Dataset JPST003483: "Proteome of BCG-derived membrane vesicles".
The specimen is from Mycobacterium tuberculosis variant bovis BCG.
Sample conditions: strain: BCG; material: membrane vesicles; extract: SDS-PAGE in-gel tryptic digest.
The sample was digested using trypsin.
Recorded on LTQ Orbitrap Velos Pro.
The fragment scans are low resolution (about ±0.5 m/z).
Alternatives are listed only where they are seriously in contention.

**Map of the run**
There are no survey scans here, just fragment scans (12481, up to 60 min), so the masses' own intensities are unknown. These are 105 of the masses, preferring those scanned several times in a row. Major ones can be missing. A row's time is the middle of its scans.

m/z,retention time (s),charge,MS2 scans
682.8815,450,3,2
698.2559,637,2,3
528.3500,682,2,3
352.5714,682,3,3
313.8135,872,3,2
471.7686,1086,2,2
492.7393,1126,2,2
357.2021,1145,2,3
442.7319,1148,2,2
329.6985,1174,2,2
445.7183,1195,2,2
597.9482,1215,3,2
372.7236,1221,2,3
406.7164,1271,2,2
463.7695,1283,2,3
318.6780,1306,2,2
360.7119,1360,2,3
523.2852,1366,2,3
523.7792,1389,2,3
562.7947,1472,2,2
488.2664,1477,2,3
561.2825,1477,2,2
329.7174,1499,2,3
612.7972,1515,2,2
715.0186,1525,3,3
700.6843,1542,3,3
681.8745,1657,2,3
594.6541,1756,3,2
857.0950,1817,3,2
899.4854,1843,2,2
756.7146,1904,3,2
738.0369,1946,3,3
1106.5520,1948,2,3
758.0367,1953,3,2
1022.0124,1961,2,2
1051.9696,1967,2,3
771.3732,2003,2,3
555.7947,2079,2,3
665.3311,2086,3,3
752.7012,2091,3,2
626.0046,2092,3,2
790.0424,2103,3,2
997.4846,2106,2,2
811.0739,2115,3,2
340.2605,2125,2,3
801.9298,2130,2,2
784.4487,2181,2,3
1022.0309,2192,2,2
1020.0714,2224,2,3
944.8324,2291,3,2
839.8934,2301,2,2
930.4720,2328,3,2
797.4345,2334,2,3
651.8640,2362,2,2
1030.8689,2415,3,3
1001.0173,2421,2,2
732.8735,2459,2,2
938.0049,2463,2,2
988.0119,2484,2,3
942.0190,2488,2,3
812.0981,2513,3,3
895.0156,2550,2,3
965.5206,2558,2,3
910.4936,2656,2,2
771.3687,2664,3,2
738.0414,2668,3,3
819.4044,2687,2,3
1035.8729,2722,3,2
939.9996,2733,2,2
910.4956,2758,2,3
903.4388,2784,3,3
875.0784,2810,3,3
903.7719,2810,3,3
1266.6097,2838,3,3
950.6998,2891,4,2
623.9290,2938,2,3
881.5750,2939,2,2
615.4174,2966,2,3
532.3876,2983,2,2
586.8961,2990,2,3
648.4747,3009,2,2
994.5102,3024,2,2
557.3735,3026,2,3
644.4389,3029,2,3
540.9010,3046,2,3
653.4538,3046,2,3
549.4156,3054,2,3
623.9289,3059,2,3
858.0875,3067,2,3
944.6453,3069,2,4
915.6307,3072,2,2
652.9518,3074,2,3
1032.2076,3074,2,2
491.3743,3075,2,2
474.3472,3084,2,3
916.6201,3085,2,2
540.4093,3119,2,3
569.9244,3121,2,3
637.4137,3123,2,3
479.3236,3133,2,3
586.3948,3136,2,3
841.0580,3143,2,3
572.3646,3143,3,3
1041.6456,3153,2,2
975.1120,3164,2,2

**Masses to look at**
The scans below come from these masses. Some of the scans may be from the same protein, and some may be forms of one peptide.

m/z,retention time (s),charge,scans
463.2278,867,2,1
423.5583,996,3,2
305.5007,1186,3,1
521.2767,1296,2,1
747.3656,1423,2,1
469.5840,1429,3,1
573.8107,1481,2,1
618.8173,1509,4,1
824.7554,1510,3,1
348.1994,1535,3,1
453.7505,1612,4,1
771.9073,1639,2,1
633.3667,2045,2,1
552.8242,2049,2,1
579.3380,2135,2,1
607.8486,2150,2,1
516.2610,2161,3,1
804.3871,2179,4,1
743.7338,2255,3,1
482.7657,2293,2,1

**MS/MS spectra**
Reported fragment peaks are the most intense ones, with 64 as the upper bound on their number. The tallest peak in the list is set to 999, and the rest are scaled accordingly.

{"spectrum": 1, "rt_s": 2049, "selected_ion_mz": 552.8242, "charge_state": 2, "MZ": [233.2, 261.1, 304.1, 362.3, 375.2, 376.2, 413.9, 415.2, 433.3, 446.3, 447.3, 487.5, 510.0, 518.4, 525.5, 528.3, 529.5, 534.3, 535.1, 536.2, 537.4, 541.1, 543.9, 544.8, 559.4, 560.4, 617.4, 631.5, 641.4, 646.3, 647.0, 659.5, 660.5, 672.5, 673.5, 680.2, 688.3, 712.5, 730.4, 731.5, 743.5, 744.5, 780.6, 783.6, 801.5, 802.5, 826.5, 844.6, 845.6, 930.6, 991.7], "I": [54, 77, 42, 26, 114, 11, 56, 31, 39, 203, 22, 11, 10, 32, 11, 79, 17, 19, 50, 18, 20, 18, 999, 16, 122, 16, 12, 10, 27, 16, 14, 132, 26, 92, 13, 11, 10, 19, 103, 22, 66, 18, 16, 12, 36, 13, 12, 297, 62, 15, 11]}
Possible identities:
1. IFTALLAAER - 99%
Protein: Uncharacterized membrane protein Rv2723 (Rv2723, P9WG93) (or a close relative)
Labelled peaks: 304.1 (y2); 375.2 (y3); 446.3 (y4); 559.4 (y5); 672.5 (y6); 743.5 (y7); 844.6 (y8); 261.1 (b2); 362.3 (b3); 433.3 (b4); 659.5 (b6); 730.4 (b7); 801.5 (b8); 413.9 (y8-H2O++); 415.2 (b4-H2O); 528.3 (b5-H2O); 641.4 (b6-H2O); 233.2 (a2); 518.4 (a5); 543.9 (prec-H2O++); 376.2 (y3 isotope); 447.3 (y4 isotope); 529.5 (b5-H2O isotope); 560.4 (y5 isotope); 660.5 (b6 isotope); 673.5 (y6 isotope); 731.5 (b7 isotope); 744.5 (y7 isotope); 802.5 (b8 isotope); 845.6 (y8 isotope)

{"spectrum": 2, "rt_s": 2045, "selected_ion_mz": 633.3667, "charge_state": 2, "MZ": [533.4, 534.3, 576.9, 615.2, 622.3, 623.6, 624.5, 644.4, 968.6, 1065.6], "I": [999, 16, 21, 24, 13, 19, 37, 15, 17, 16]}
Possible identities:
1. LSPPNIGEVLAR - 90%
Protein: Cytochrome bc1 complex cytochrome b subunit (qcrB, P9WP37)
Labelled peaks: 533.4 (y10++); 576.9 (y11++); 622.3 (b6); 624.5 (prec-H2O++)

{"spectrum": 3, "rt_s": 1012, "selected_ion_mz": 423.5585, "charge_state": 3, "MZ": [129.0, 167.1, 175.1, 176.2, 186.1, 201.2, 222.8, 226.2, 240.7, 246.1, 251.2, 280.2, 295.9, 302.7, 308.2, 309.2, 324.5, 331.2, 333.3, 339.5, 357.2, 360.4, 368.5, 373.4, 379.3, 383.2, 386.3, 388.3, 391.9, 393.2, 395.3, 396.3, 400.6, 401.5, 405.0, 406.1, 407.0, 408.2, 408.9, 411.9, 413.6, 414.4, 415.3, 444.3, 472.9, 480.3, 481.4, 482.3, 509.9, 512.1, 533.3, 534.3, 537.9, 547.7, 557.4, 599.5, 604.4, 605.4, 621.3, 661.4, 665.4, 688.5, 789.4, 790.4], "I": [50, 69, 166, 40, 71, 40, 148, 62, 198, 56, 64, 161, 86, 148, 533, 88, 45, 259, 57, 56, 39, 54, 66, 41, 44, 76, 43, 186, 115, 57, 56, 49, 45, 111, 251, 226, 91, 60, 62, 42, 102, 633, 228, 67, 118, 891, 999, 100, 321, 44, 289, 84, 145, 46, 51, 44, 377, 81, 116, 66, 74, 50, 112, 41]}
Possible identities:
1. H[Carbamidomethyl]IPGAAGQPHAR - 55%
2. [Carbamidomethyl]-HIPGAAGQPHAR - 35%
The peaks do not settle the modification site.
Protein: Haloalkane dehalogenase 1 (dhmA1, P9WMS3)
Labelled peaks for the first candidate: 175.1 (y1); 383.2 (y3); 480.3 (y4); 240.7 (y4++); 665.4 (y6); 333.3 (y6++); 481.4 (y10++); 537.9 (y11++); 308.2 (b2); 533.3 (b5); 604.4 (b6); 302.7 (b6++); 661.4 (b7); 331.2 (b7++); 789.4 (b8); 167.1 (a1); 280.2 (a2); 222.8 (y6+++ or b4-H2O++); 534.3 (b5 isotope); 605.4 (b6 isotope)

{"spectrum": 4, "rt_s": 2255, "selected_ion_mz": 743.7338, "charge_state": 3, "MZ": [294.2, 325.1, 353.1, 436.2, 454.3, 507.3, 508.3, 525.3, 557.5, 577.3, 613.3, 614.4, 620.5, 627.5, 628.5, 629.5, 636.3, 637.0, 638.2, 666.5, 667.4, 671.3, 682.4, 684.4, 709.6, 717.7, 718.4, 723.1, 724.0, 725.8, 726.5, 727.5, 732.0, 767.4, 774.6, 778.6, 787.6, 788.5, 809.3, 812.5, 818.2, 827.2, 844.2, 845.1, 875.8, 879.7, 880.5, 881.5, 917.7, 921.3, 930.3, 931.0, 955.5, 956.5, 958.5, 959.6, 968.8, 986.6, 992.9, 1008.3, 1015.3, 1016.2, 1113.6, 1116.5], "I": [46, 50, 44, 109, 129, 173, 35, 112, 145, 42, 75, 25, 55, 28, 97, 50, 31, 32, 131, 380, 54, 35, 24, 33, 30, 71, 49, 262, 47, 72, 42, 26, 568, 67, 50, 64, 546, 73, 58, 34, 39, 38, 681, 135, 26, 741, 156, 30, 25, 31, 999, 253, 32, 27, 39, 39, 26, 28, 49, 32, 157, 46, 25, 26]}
Possible identities:
1. EAGLTALELGDEAILRPADFK - 99%
Protein: Lysylphosphatidylglycerol biosynthesis bifunctional protein LysX (lysX, P9WFU7)
Labelled peaks: 294.2 (y2); 577.3 (y5); 666.5 (y12++); 723.1 (y13++); 787.6 (y14++); 844.2 (y15++); 879.7 (y16++); 930.3 (y17++); 986.6 (y18++); 1015.3 (y19++); 955.5 (b10); 827.2 (b16++); 454.3 (b5-H2O); 767.4 (b8-H2O); 525.3 (b6-H2O or y14+++); 638.2 (y11++ or b7-H2O)

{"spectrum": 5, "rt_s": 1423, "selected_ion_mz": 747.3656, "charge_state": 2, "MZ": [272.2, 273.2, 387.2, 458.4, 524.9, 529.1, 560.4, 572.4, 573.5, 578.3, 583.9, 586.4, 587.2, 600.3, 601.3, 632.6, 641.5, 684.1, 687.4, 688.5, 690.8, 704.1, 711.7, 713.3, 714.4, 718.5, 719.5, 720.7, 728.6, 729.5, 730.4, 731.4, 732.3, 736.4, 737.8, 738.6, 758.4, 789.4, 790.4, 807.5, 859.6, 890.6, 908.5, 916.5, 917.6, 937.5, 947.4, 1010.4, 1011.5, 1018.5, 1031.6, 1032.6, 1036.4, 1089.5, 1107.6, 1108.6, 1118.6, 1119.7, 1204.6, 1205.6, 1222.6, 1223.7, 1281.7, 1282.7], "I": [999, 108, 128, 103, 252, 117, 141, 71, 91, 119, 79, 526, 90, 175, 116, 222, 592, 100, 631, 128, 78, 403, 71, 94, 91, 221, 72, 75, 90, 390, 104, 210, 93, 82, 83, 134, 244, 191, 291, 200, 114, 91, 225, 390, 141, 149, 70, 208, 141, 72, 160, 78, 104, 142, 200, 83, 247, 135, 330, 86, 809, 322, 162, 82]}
Possible identities:
1. LVYSDGTATGAADPR - 99%
Protein: Tuberculostearic acid methyltransferase UfaA1 (ufaA1, O53732)
Labelled peaks: 272.2 (y2); 387.2 (y3); 458.4 (y4); 586.4 (y6); 687.4 (y7); 758.4 (y8); 859.6 (y9); 916.5 (y10); 1031.6 (y11); 1118.6 (y12); 1281.7 (y13); 641.5 (y13++); 690.8 (y14++); 578.3 (b5); 736.4 (b7); 807.5 (b8); 908.5 (b9); 1107.6 (b12); 1222.6 (b13); 560.4 (b5-H2O); 718.5 (b7-H2O); 789.4 (b8-H2O); 947.4 (b10-H2O); 1018.5 (b11-H2O); 1089.5 (b12-H2O); 1204.6 (b13-H2O); 937.5 (a10); 738.6 (prec-H2O++); 587.2 (y6 isotope); 688.5 (y7 isotope); 719.5 (b7-H2O isotope); 917.6 (y10 isotope); 1032.6 (y11 isotope); 1108.6 (b12 isotope); 1119.7 (y12 isotope); 1205.6 (b13-H2O isotope); 1223.7 (b13 isotope); 1282.7 (y13 isotope)

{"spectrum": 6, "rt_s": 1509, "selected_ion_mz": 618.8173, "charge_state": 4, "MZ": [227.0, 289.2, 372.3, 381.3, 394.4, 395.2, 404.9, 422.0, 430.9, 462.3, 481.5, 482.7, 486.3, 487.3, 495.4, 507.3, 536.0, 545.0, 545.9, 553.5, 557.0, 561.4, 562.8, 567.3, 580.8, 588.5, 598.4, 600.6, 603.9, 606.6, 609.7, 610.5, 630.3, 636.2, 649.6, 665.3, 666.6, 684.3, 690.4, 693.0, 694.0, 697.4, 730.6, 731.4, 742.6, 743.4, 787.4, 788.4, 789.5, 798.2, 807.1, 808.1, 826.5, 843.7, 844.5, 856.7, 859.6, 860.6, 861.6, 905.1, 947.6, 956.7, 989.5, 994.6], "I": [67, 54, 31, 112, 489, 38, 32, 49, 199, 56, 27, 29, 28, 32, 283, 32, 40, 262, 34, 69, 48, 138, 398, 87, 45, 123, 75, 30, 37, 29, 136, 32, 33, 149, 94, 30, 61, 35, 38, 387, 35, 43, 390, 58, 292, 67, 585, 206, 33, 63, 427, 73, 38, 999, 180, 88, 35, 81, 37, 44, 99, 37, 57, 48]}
Possible identities:
1. ASHALSPPVEVSRQPEPEVDTAR - 99%
Protein: Integral membrane protein (A4S10_00329, A0A045IRD1)
Labelled peaks: 561.4 (y5); 690.4 (y6); 787.4 (y7); 394.4 (y7++); 649.6 (y11++); 693.0 (y12++); 742.6 (y13++); 807.1 (y14++); 856.7 (y15++); 905.1 (y16++); 636.2 (y17+++); 567.3 (b6); 381.3 (b8++); 860.6 (b9); 430.9 (b9++); 989.5 (b10); 545.0 (b11++); 588.5 (b12++); 666.6 (b13++); 730.6 (b14++); 843.7 (b16++); 562.8 (b16+++); 956.7 (b18++); 947.6 (b18-H2O++); 495.4 (b10++ or y13+++); 788.4 (y7 isotope); 861.6 (b9 isotope)

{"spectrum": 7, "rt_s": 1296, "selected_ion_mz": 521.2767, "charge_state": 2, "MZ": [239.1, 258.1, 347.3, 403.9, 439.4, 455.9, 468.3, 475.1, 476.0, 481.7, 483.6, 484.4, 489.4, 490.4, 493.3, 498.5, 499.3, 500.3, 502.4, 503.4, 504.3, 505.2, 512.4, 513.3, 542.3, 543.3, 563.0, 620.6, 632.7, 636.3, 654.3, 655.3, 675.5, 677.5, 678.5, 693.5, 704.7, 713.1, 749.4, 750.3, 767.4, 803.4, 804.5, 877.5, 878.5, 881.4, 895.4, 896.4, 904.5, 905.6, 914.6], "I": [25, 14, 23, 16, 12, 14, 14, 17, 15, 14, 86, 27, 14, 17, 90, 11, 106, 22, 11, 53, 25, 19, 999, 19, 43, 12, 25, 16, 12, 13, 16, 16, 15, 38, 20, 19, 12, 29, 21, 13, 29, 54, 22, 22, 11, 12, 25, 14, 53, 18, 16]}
Possible identities:
1. HTQTWIQK - 99%
Protein: Tuberculostearic acid methyltransferase UfaA1 (ufaA1, O53732)
Labelled peaks: 803.4 (y6); 904.5 (y7); 239.1 (b2); 767.4 (b6); 895.4 (b7); 749.4 (b6-H2O); 877.5 (b7-H2O); 512.4 (prec-H2O++); 804.5 (y6 isotope); 878.5 (b7-H2O isotope); 896.4 (b7 isotope); 905.6 (y7 isotope)

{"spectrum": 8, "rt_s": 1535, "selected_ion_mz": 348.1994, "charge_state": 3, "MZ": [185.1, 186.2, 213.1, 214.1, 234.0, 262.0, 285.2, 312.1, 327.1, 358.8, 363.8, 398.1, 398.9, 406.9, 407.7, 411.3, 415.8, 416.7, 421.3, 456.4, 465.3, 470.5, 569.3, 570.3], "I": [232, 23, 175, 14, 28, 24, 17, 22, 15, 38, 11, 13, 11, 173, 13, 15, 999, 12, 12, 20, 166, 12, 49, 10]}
Possible identities:
1. LVNFGTVHR - 99%
Protein: Haloalkane dehalogenase 1 (dhmA1, P9WMS3)
Labelled peaks: 312.1 (y2); 569.3 (y5); 358.8 (y6++); 415.8 (y7++); 465.3 (y8++); 213.1 (b2); 406.9 (y7-H2O++); 185.1 (a2); 570.3 (y5 isotope)

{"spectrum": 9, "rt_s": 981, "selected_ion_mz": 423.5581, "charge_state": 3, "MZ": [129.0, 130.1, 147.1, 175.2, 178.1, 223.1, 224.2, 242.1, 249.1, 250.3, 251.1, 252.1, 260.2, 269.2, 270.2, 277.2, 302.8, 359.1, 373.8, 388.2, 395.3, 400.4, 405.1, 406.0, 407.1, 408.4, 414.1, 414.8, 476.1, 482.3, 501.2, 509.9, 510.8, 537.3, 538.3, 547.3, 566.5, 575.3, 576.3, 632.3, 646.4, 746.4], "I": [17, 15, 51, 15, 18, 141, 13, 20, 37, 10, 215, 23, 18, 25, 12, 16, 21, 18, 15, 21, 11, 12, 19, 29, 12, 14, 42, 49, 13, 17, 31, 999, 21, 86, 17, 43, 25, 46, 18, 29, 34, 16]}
Possible identities:
1. HIPGAAGQPH[Carbamidomethyl]AR - 70%
Protein: Haloalkane dehalogenase 1 (dhmA1, P9WMS3), if the peptide is right
Labelled peaks: 537.3 (y4); 269.2 (y4++); 509.9 (y10++); 566.5 (y11++); 251.1 (b2); 547.3 (b6); 302.8 (b7++); 223.1 (a2); 538.3 (y4 isotope)

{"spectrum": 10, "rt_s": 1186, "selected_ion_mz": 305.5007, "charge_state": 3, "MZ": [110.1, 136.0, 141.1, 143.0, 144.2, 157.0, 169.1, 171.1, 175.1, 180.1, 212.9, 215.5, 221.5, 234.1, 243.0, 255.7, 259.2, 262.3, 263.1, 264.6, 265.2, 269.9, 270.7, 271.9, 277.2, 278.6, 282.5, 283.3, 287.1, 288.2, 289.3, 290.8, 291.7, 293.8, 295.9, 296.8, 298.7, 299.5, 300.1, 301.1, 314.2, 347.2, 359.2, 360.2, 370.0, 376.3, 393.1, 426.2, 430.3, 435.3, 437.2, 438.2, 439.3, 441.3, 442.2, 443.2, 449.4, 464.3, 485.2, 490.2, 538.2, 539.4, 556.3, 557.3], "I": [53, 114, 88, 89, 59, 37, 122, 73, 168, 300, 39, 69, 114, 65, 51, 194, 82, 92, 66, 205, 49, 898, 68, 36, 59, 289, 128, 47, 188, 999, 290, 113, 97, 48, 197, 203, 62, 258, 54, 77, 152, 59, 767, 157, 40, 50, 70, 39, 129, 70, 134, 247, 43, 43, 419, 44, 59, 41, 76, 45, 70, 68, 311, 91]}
Possible identities:
1. YHPSAALR - 99%
Protein: Cytochrome bc1 complex cytochrome b subunit (qcrB, P9WP37)
Labelled peaks: 175.1 (y1); 288.2 (y2); 359.2 (y3); 180.1 (y3++); 430.3 (y4); 259.2 (y5++); 376.3 (y7++); 301.1 (b2); 485.2 (b4); 556.3 (b5); 278.6 (b5++); 314.2 (b6++); 110.1 (Imm-H); 136.0 (Imm-Y); 360.2 (y3 isotope); 557.3 (b5 isotope)

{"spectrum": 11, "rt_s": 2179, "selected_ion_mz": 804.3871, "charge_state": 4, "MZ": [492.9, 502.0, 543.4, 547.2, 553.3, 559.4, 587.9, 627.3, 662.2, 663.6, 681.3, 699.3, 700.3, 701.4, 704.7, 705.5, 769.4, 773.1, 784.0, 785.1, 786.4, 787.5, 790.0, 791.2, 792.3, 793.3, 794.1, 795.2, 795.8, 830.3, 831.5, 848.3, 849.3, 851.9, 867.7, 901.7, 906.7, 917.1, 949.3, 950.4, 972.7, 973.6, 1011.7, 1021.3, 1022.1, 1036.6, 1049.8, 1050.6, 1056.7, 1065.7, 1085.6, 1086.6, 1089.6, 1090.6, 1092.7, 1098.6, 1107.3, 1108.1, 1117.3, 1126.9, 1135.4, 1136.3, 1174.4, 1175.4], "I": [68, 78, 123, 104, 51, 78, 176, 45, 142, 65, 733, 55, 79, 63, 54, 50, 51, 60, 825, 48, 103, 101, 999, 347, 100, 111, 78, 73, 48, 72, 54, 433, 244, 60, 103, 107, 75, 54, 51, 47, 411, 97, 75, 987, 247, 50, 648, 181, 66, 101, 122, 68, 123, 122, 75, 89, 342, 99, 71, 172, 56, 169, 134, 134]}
Possible identities:
1. M[Oxidation]HYVDEGPGDGPPIVLLHGEPTWSYLYR - 90%
Protein: Haloalkane dehalogenase 1 (dhmA1, P9WMS3)
Labelled peaks: 1085.6 (y8); 543.4 (y8++); 867.7 (y14++); 1021.3 (y17++); 681.3 (y17+++); 1049.8 (y18++); 1107.3 (y19++); 790.0 (y21+++); 547.2 (b4); 662.2 (b5); 848.3 (b7); 1117.3 (b10); 1174.4 (b11); 587.9 (b11++); 1065.7 (b20++); 830.3 (b7-H2O); 972.7 (y16++ or b18++); 849.3 (b7 isotope); 1086.6 (y8 isotope)

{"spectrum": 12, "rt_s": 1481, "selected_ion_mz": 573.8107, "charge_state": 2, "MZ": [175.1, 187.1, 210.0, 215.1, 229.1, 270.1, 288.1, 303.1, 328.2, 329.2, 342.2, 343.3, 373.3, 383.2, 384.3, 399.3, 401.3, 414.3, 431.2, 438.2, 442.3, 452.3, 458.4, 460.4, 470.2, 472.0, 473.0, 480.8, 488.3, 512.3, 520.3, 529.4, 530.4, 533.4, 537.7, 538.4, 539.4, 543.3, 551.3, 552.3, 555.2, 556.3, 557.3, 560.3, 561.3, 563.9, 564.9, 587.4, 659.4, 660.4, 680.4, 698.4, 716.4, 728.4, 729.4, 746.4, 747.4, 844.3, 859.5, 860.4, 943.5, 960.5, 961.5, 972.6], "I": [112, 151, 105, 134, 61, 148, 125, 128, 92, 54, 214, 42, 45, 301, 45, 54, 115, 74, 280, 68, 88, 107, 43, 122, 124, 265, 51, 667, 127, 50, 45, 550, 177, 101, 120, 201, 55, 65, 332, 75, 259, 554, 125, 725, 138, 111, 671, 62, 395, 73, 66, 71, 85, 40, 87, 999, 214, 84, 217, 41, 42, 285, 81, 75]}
Possible identities:
1. SVTLSVEQQR - 99%
Protein: Tuberculostearic acid methyltransferase UfaA1 (ufaA1, O53732)
Labelled peaks: 175.1 (y1); 303.1 (y2); 431.2 (y3); 560.3 (y4); 659.4 (y5); 746.4 (y6); 859.5 (y7); 960.5 (y8); 480.8 (y8++); 187.1 (b2); 288.1 (b3); 401.3 (b4); 488.3 (b5); 587.4 (b6); 716.4 (b7); 844.3 (b8); 972.6 (b9); 414.3 (y3-NH3); 543.3 (y4-NH3); 728.4 (y6-H2O); 729.4 (y6-NH3); 943.5 (y8-NH3); 270.1 (b3-H2O); 383.2 (b4-H2O); 470.2 (b5-H2O); 698.4 (b7-H2O); 373.3 (a4); 564.9 (prec-H2O++); 384.3 (b4-H2O isotope); 561.3 (y4 isotope); 660.4 (y5 isotope); 747.4 (y6 isotope); 860.4 (y7 isotope); 961.5 (y8 isotope)

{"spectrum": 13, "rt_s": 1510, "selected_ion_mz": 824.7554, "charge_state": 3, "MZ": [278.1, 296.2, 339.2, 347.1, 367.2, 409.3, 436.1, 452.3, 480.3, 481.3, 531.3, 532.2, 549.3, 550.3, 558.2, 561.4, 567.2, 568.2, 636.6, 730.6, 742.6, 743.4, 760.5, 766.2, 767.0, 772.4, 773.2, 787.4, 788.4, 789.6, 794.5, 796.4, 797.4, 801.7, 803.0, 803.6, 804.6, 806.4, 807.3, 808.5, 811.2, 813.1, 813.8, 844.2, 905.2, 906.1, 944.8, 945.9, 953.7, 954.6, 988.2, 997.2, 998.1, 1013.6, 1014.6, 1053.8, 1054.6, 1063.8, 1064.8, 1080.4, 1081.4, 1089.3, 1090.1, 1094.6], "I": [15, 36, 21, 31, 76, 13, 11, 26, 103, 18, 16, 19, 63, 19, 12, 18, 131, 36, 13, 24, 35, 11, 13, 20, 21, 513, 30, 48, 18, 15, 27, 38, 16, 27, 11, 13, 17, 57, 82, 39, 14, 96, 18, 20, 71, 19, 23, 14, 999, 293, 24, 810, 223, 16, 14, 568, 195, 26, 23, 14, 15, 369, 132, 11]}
The same neutral mass as scan 6, at another charge and at about the same time. Shared peaks include scan 6's b6, b14++, y7, y13++, y14++ and y16++.
Possible identities:
1. ASHALSPPVEVSRQPEPEVDTAR - 99%
Protein: Integral membrane protein (A4S10_00329, A0A045IRD1)
Labelled peaks: 347.1 (y3); 787.4 (y7); 742.6 (y13++); 807.3 (y14++); 905.2 (y16++); 953.7 (y17++); 997.2 (y18++); 1053.8 (y19++); 1089.3 (y20++); 772.4 (y21+++); 296.2 (b3); 367.2 (b4); 480.3 (b5); 567.2 (b6); 730.6 (b14++); 1063.8 (b20++); 988.2 (y18-H2O++); 549.3 (b6-H2O); 481.3 (b5 isotope); 550.3 (b6-H2O isotope); 568.2 (b6 isotope); 788.4 (y7 isotope)

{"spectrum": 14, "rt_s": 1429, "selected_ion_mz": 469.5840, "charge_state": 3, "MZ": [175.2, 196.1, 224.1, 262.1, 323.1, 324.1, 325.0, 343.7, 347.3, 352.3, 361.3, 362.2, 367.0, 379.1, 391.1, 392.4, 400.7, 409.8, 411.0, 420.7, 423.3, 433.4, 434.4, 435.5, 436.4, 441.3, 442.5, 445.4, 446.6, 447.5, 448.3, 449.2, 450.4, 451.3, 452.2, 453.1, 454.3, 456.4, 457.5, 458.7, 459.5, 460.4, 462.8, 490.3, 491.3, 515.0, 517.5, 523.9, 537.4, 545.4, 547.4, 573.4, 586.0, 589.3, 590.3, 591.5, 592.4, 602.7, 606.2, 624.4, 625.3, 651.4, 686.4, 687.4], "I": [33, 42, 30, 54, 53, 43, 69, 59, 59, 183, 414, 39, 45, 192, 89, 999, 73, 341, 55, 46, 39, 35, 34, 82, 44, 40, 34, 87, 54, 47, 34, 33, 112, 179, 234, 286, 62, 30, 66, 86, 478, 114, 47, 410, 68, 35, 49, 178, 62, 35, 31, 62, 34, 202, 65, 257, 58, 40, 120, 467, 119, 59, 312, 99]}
Possible identities:
1. ASH[Carbamidomethyl]ALSPPVEVSR - 40%
2. [Carbamidomethyl]-ASHALSPPVEVSR - 30%
The peaks do not settle the modification site.
Protein: Integral membrane protein (A4S10_00329, A0A045IRD1), if the peptide is right
Labelled peaks for the first candidate: 175.2 (y1); 262.1 (y2); 361.3 (y3); 490.3 (y4); 589.3 (y5); 686.4 (y6); 343.7 (y6++); 392.4 (y7++); 537.4 (b5); 624.4 (b6); 409.8 (b8++); 459.5 (b9++); 523.9 (b10++); 352.3 (b7-H2O++); 450.4 (b9-H2O++); 362.2 (y3 isotope); 491.3 (y4 isotope); 590.3 (y5 isotope); 625.3 (b6 isotope); 687.4 (y6 isotope)

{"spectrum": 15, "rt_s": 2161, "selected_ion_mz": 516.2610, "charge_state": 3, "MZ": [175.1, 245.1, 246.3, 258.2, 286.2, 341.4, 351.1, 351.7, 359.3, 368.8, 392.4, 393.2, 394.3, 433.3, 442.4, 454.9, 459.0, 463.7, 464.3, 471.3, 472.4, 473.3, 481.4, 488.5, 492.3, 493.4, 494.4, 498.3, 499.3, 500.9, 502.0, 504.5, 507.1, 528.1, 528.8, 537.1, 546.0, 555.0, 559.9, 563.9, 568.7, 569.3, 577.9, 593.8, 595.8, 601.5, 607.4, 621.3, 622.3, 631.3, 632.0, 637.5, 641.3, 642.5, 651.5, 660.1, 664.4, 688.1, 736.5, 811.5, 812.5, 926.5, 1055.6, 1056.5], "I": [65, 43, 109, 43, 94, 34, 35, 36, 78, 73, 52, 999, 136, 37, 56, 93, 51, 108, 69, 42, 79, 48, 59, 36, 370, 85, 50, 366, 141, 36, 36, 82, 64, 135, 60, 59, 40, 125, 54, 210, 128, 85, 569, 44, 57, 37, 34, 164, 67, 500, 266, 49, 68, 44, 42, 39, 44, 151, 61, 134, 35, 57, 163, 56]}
Possible identities:
1. DGLAHLGFDEVFAR - 99%
Protein: Tuberculostearic acid methyltransferase UfaA1 (ufaA1, O53732)
Labelled peaks: 175.1 (y1); 246.3 (y2); 393.2 (y3); 492.3 (y4); 621.3 (y5); 736.5 (y6); 368.8 (y6++); 442.4 (y7++); 595.8 (y10++); 631.3 (y11++); 688.1 (y12++); 286.2 (b3); 607.4 (b6); 664.4 (b7); 811.5 (b8); 926.5 (b9); 463.7 (b9++); 1055.6 (b10); 577.9 (b11++); 651.5 (b12++); 454.9 (b9-H2O++); 258.2 (a3); 394.3 (y3 isotope); 493.4 (y4 isotope); 812.5 (b8 isotope); 1056.5 (b10 isotope)

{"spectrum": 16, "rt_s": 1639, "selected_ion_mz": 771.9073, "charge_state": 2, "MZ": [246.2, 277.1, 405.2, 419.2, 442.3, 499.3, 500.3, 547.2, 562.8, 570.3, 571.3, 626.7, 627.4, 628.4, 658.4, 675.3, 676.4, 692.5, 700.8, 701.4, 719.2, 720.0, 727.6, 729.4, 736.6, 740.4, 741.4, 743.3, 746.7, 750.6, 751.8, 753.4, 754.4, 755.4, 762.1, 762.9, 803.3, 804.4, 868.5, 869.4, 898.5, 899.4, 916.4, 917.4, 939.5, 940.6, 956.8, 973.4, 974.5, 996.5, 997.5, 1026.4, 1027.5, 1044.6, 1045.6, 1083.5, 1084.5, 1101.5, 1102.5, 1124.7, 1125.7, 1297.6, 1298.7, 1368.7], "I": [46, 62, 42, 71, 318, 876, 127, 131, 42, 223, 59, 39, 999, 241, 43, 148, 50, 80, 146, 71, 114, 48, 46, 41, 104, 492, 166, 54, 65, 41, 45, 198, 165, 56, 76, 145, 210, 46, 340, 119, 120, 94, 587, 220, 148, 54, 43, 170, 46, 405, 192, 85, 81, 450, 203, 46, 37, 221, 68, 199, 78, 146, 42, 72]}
Possible identities:
1. AAFEQGAQLGAGPVAR - 99%
Protein: Lysylphosphatidylglycerol biosynthesis bifunctional protein LysX (lysX, P9WFU7)
Labelled peaks: 246.2 (y2); 442.3 (y4); 499.3 (y5); 570.3 (y6); 627.4 (y7); 740.4 (y8); 868.5 (y9); 939.5 (y10); 996.5 (y11); 1124.7 (y12); 562.8 (y12++); 700.8 (y14++); 736.6 (y15++); 419.2 (b4); 547.2 (b5); 675.3 (b7); 803.3 (b8); 916.4 (b9); 973.4 (b10); 1044.6 (b11); 1101.5 (b12); 1297.6 (b14); 1368.7 (b15); 658.4 (b7-NH3); 898.5 (b9-H2O); 1026.4 (b11-H2O); 1083.5 (b12-H2O); 762.9 (prec-H2O++); 500.3 (y5 isotope); 571.3 (y6 isotope); 628.4 (y7 isotope); 676.4 (b7 isotope); 741.4 (y8 isotope); 804.4 (b8 isotope); 869.4 (y9 isotope); 917.4 (b9 isotope); 940.6 (y10 isotope); 974.5 (b10 isotope); 997.5 (y11 isotope); 1045.6 (b11 isotope); 1102.5 (b12 isotope); 1125.7 (y12 isotope); 1298.7 (b14 isotope)

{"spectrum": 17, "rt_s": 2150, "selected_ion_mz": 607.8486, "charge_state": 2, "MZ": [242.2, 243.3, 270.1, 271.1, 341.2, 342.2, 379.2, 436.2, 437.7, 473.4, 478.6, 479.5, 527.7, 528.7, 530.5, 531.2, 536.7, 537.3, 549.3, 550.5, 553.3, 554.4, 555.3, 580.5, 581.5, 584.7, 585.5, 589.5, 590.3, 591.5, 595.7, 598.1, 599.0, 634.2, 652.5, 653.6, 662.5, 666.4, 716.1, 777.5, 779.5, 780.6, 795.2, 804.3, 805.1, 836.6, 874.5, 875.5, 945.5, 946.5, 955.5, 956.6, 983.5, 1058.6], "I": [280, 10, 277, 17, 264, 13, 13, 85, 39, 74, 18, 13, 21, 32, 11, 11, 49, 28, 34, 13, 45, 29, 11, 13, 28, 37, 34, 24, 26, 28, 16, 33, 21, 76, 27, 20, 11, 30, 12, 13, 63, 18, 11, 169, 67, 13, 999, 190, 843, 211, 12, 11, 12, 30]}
Possible identities:
1. [Carbamidomethyl]-VLAPDLIGFGR - 85%
Protein: Haloalkane dehalogenase 1 (dhmA1, P9WMS3)
Labelled peaks: 379.2 (y3); 436.2 (y4); 549.3 (y5); 874.5 (y8); 437.7 (y8++); 945.5 (y9); 473.4 (y9++); 1058.6 (y10); 270.1 (b2); 341.2 (b3); 553.3 (b5); 666.4 (b6); 779.5 (b7); 983.5 (b9); 242.2 (a2); 550.5 (y5 isotope); 780.6 (b7 isotope); 875.5 (y8 isotope); 946.5 (y9 isotope)

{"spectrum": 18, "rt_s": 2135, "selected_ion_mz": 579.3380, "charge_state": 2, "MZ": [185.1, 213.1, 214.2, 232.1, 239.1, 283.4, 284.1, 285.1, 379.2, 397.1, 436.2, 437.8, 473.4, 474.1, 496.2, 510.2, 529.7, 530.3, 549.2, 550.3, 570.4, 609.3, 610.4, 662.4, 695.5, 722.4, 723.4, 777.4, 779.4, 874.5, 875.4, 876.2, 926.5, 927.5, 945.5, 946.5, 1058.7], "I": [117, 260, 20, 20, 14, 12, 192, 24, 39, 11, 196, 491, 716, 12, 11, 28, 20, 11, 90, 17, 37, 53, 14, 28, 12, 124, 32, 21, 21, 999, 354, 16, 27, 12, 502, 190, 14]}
Relative to scan 17, the neutral mass is about 57.02 Da lighter. The peaks in common include scan 17's y3, y4, y5, y8, y8++, y9 and y9++. Shifted by that mass: that scan's b2 to 213.1, b3 to 284.1, b6 to 609.3, b7 to 722.4, b9 to 926.5.
Possible identities:
1. VLAPDLIGFGR - 99%
Protein: Haloalkane dehalogenase 1 (dhmA1, P9WMS3)
Labelled peaks: 232.1 (y2); 379.2 (y3); 436.2 (y4); 549.2 (y5); 662.4 (y6); 777.4 (y7); 874.5 (y8); 437.8 (y8++); 945.5 (y9); 473.4 (y9++); 529.7 (y10++); 213.1 (b2); 284.1 (b3); 609.3 (b6); 722.4 (b7); 779.4 (b8); 926.5 (b9); 185.1 (a2); 570.4 (prec-H2O++); 550.3 (y5 isotope); 610.4 (b6 isotope); 723.4 (b7 isotope); 875.4 (y8 isotope); 946.5 (y9 isotope)

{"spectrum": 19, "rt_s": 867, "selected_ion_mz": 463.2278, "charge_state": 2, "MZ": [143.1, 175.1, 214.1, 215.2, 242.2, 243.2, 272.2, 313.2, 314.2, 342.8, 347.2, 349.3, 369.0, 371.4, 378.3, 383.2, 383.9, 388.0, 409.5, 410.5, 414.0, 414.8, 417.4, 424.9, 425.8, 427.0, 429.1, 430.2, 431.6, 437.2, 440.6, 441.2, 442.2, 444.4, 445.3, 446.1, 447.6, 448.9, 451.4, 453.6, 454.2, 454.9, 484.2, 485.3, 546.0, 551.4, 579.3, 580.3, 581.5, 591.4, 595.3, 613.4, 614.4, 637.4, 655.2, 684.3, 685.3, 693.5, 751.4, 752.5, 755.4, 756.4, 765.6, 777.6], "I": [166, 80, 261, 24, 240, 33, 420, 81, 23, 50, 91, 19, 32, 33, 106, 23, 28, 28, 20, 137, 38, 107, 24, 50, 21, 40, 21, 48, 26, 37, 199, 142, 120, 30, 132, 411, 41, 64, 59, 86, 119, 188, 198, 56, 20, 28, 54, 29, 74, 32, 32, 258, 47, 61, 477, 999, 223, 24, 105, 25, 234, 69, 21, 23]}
Possible identities:
1. [Carbamidomethyl]-IAAEHGDR - 85%
Protein: Haloalkane dehalogenase 1 (dhmA1, P9WMS3)
Labelled peaks: 175.1 (y1); 347.2 (y3); 484.2 (y4); 613.4 (y5); 684.3 (y6); 755.4 (y7); 378.3 (y7++); 242.2 (b2); 313.2 (b3); 579.3 (b5); 751.4 (b7); 272.2 (y2-H2O); 595.3 (y5-H2O); 143.1 (a1); 214.1 (a2); 454.2 (prec-H2O++); 485.3 (y4 isotope); 614.4 (y5 isotope); 685.3 (y6 isotope); 752.5 (b7 isotope); 756.4 (y7 isotope)

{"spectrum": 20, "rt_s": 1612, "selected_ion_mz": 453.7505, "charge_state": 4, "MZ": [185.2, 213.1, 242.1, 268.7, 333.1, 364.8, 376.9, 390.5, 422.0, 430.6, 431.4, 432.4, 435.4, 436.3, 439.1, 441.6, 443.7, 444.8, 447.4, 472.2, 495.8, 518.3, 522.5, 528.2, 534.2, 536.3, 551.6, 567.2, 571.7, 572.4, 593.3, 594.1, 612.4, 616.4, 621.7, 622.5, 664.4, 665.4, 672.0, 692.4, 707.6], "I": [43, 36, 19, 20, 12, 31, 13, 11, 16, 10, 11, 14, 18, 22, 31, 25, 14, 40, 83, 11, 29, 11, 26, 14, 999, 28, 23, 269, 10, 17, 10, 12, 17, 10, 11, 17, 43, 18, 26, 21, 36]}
Possible identities:
1. IVDAASLRPHYAETLR - 98%
Protein: Tuberculostearic acid methyltransferase UfaA1 (ufaA1, O53732)
Labelled peaks: 672.0 (y11++); 707.6 (y12++); 495.8 (y13+++); 534.2 (y14+++); 567.2 (y15+++); 213.1 (b2); 185.2 (a2)

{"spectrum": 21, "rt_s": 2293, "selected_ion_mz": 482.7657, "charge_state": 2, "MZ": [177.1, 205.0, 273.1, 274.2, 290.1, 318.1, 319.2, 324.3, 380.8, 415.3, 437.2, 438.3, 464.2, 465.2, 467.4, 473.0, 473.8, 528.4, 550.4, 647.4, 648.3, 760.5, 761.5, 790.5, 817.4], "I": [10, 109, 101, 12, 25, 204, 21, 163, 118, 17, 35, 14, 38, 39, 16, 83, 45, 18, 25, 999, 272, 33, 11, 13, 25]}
Possible identities:
1. FGLPLFDR - 99%
Protein: Uncharacterized membrane protein Rv2637 (Rv2637, P9WP07)
Labelled peaks: 437.2 (y3); 550.4 (y4); 647.4 (y5); 324.3 (y5++); 760.5 (y6); 380.8 (y6++); 817.4 (y7); 205.0 (b2); 318.1 (b3); 528.4 (b5); 790.5 (b7); 273.1 (y2-NH3); 177.1 (a2); 438.3 (y3 isotope); 648.3 (y5 isotope); 761.5 (y6 isotope)

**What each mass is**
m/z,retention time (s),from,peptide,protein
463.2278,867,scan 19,[Carbamidomethyl]-IAAEHGDR,dhmA1
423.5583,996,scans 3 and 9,HIPGAAGQPH[Carbamidomethyl]AR (uncertain),"dhmA1, if the peptide is right"
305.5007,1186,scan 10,YHPSAALR,qcrB
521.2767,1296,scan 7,HTQTWIQK,ufaA1
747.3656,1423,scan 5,LVYSDGTATGAADPR,ufaA1
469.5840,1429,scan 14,ASH[Carbamidomethyl]ALSPPVEVSR (only a guess),"Integral membrane protein (A0A045IRD1), if the peptide is right"
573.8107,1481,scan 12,SVTLSVEQQR,ufaA1
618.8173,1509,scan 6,ASHALSPPVEVSRQPEPEVDTAR,Integral membrane protein (A0A045IRD1)
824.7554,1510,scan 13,ASHALSPPVEVSRQPEPEVDTAR,Integral membrane protein (A0A045IRD1)
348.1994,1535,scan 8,LVNFGTVHR,dhmA1
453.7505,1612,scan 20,IVDAASLRPHYAETLR,ufaA1
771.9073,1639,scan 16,AAFEQGAQLGAGPVAR,lysX
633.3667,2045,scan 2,LSPPNIGEVLAR,qcrB
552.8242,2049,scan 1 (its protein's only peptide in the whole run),IFTALLAAER,Rv2723 (or a close relative) (rests on one peptide)
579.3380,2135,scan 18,VLAPDLIGFGR,dhmA1
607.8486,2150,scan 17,[Carbamidomethyl]-VLAPDLIGFGR,dhmA1
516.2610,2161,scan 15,DGLAHLGFDEVFAR,ufaA1
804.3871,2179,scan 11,M[Oxidation]HYVDEGPGDGPPIVLLHGEPTWSYLYR,dhmA1
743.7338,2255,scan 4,EAGLTALELGDEAILRPADFK,lysX
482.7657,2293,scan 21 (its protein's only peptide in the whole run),FGLPLFDR,Rv2637 (rests on one peptide)

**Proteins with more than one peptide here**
- Scans 2 and 10: 2 peptides of Cytochrome bc1 complex cytochrome b subunit (qcrB, P9WP37). These scans cover residues 5-16 and 25-32 of its 549 residues.
- Scans 3, 8, 11, 17, 18 and 19: 5 peptides of Haloalkane dehalogenase 1 (dhmA1, P9WMS3). These scans cover residues 36-63, 76-86, 132-139, 179-187 and 263-274 of its 300 residues. Scan 9 may belong here too.
- Scans 4 and 16: 2 peptides of Lysylphosphatidylglycerol biosynthesis bifunctional protein LysX (lysX, P9WFU7). These scans cover residues 396-416 and 556-571 of its 1172 residues.
- Scans 5, 7, 12, 15 and 20: 5 peptides of Tuberculostearic acid methyltransferase UfaA1 (ufaA1, O53732). These scans cover residues 52-66, 235-244, 324-331, 357-372 and 383-396 of its 427 residues.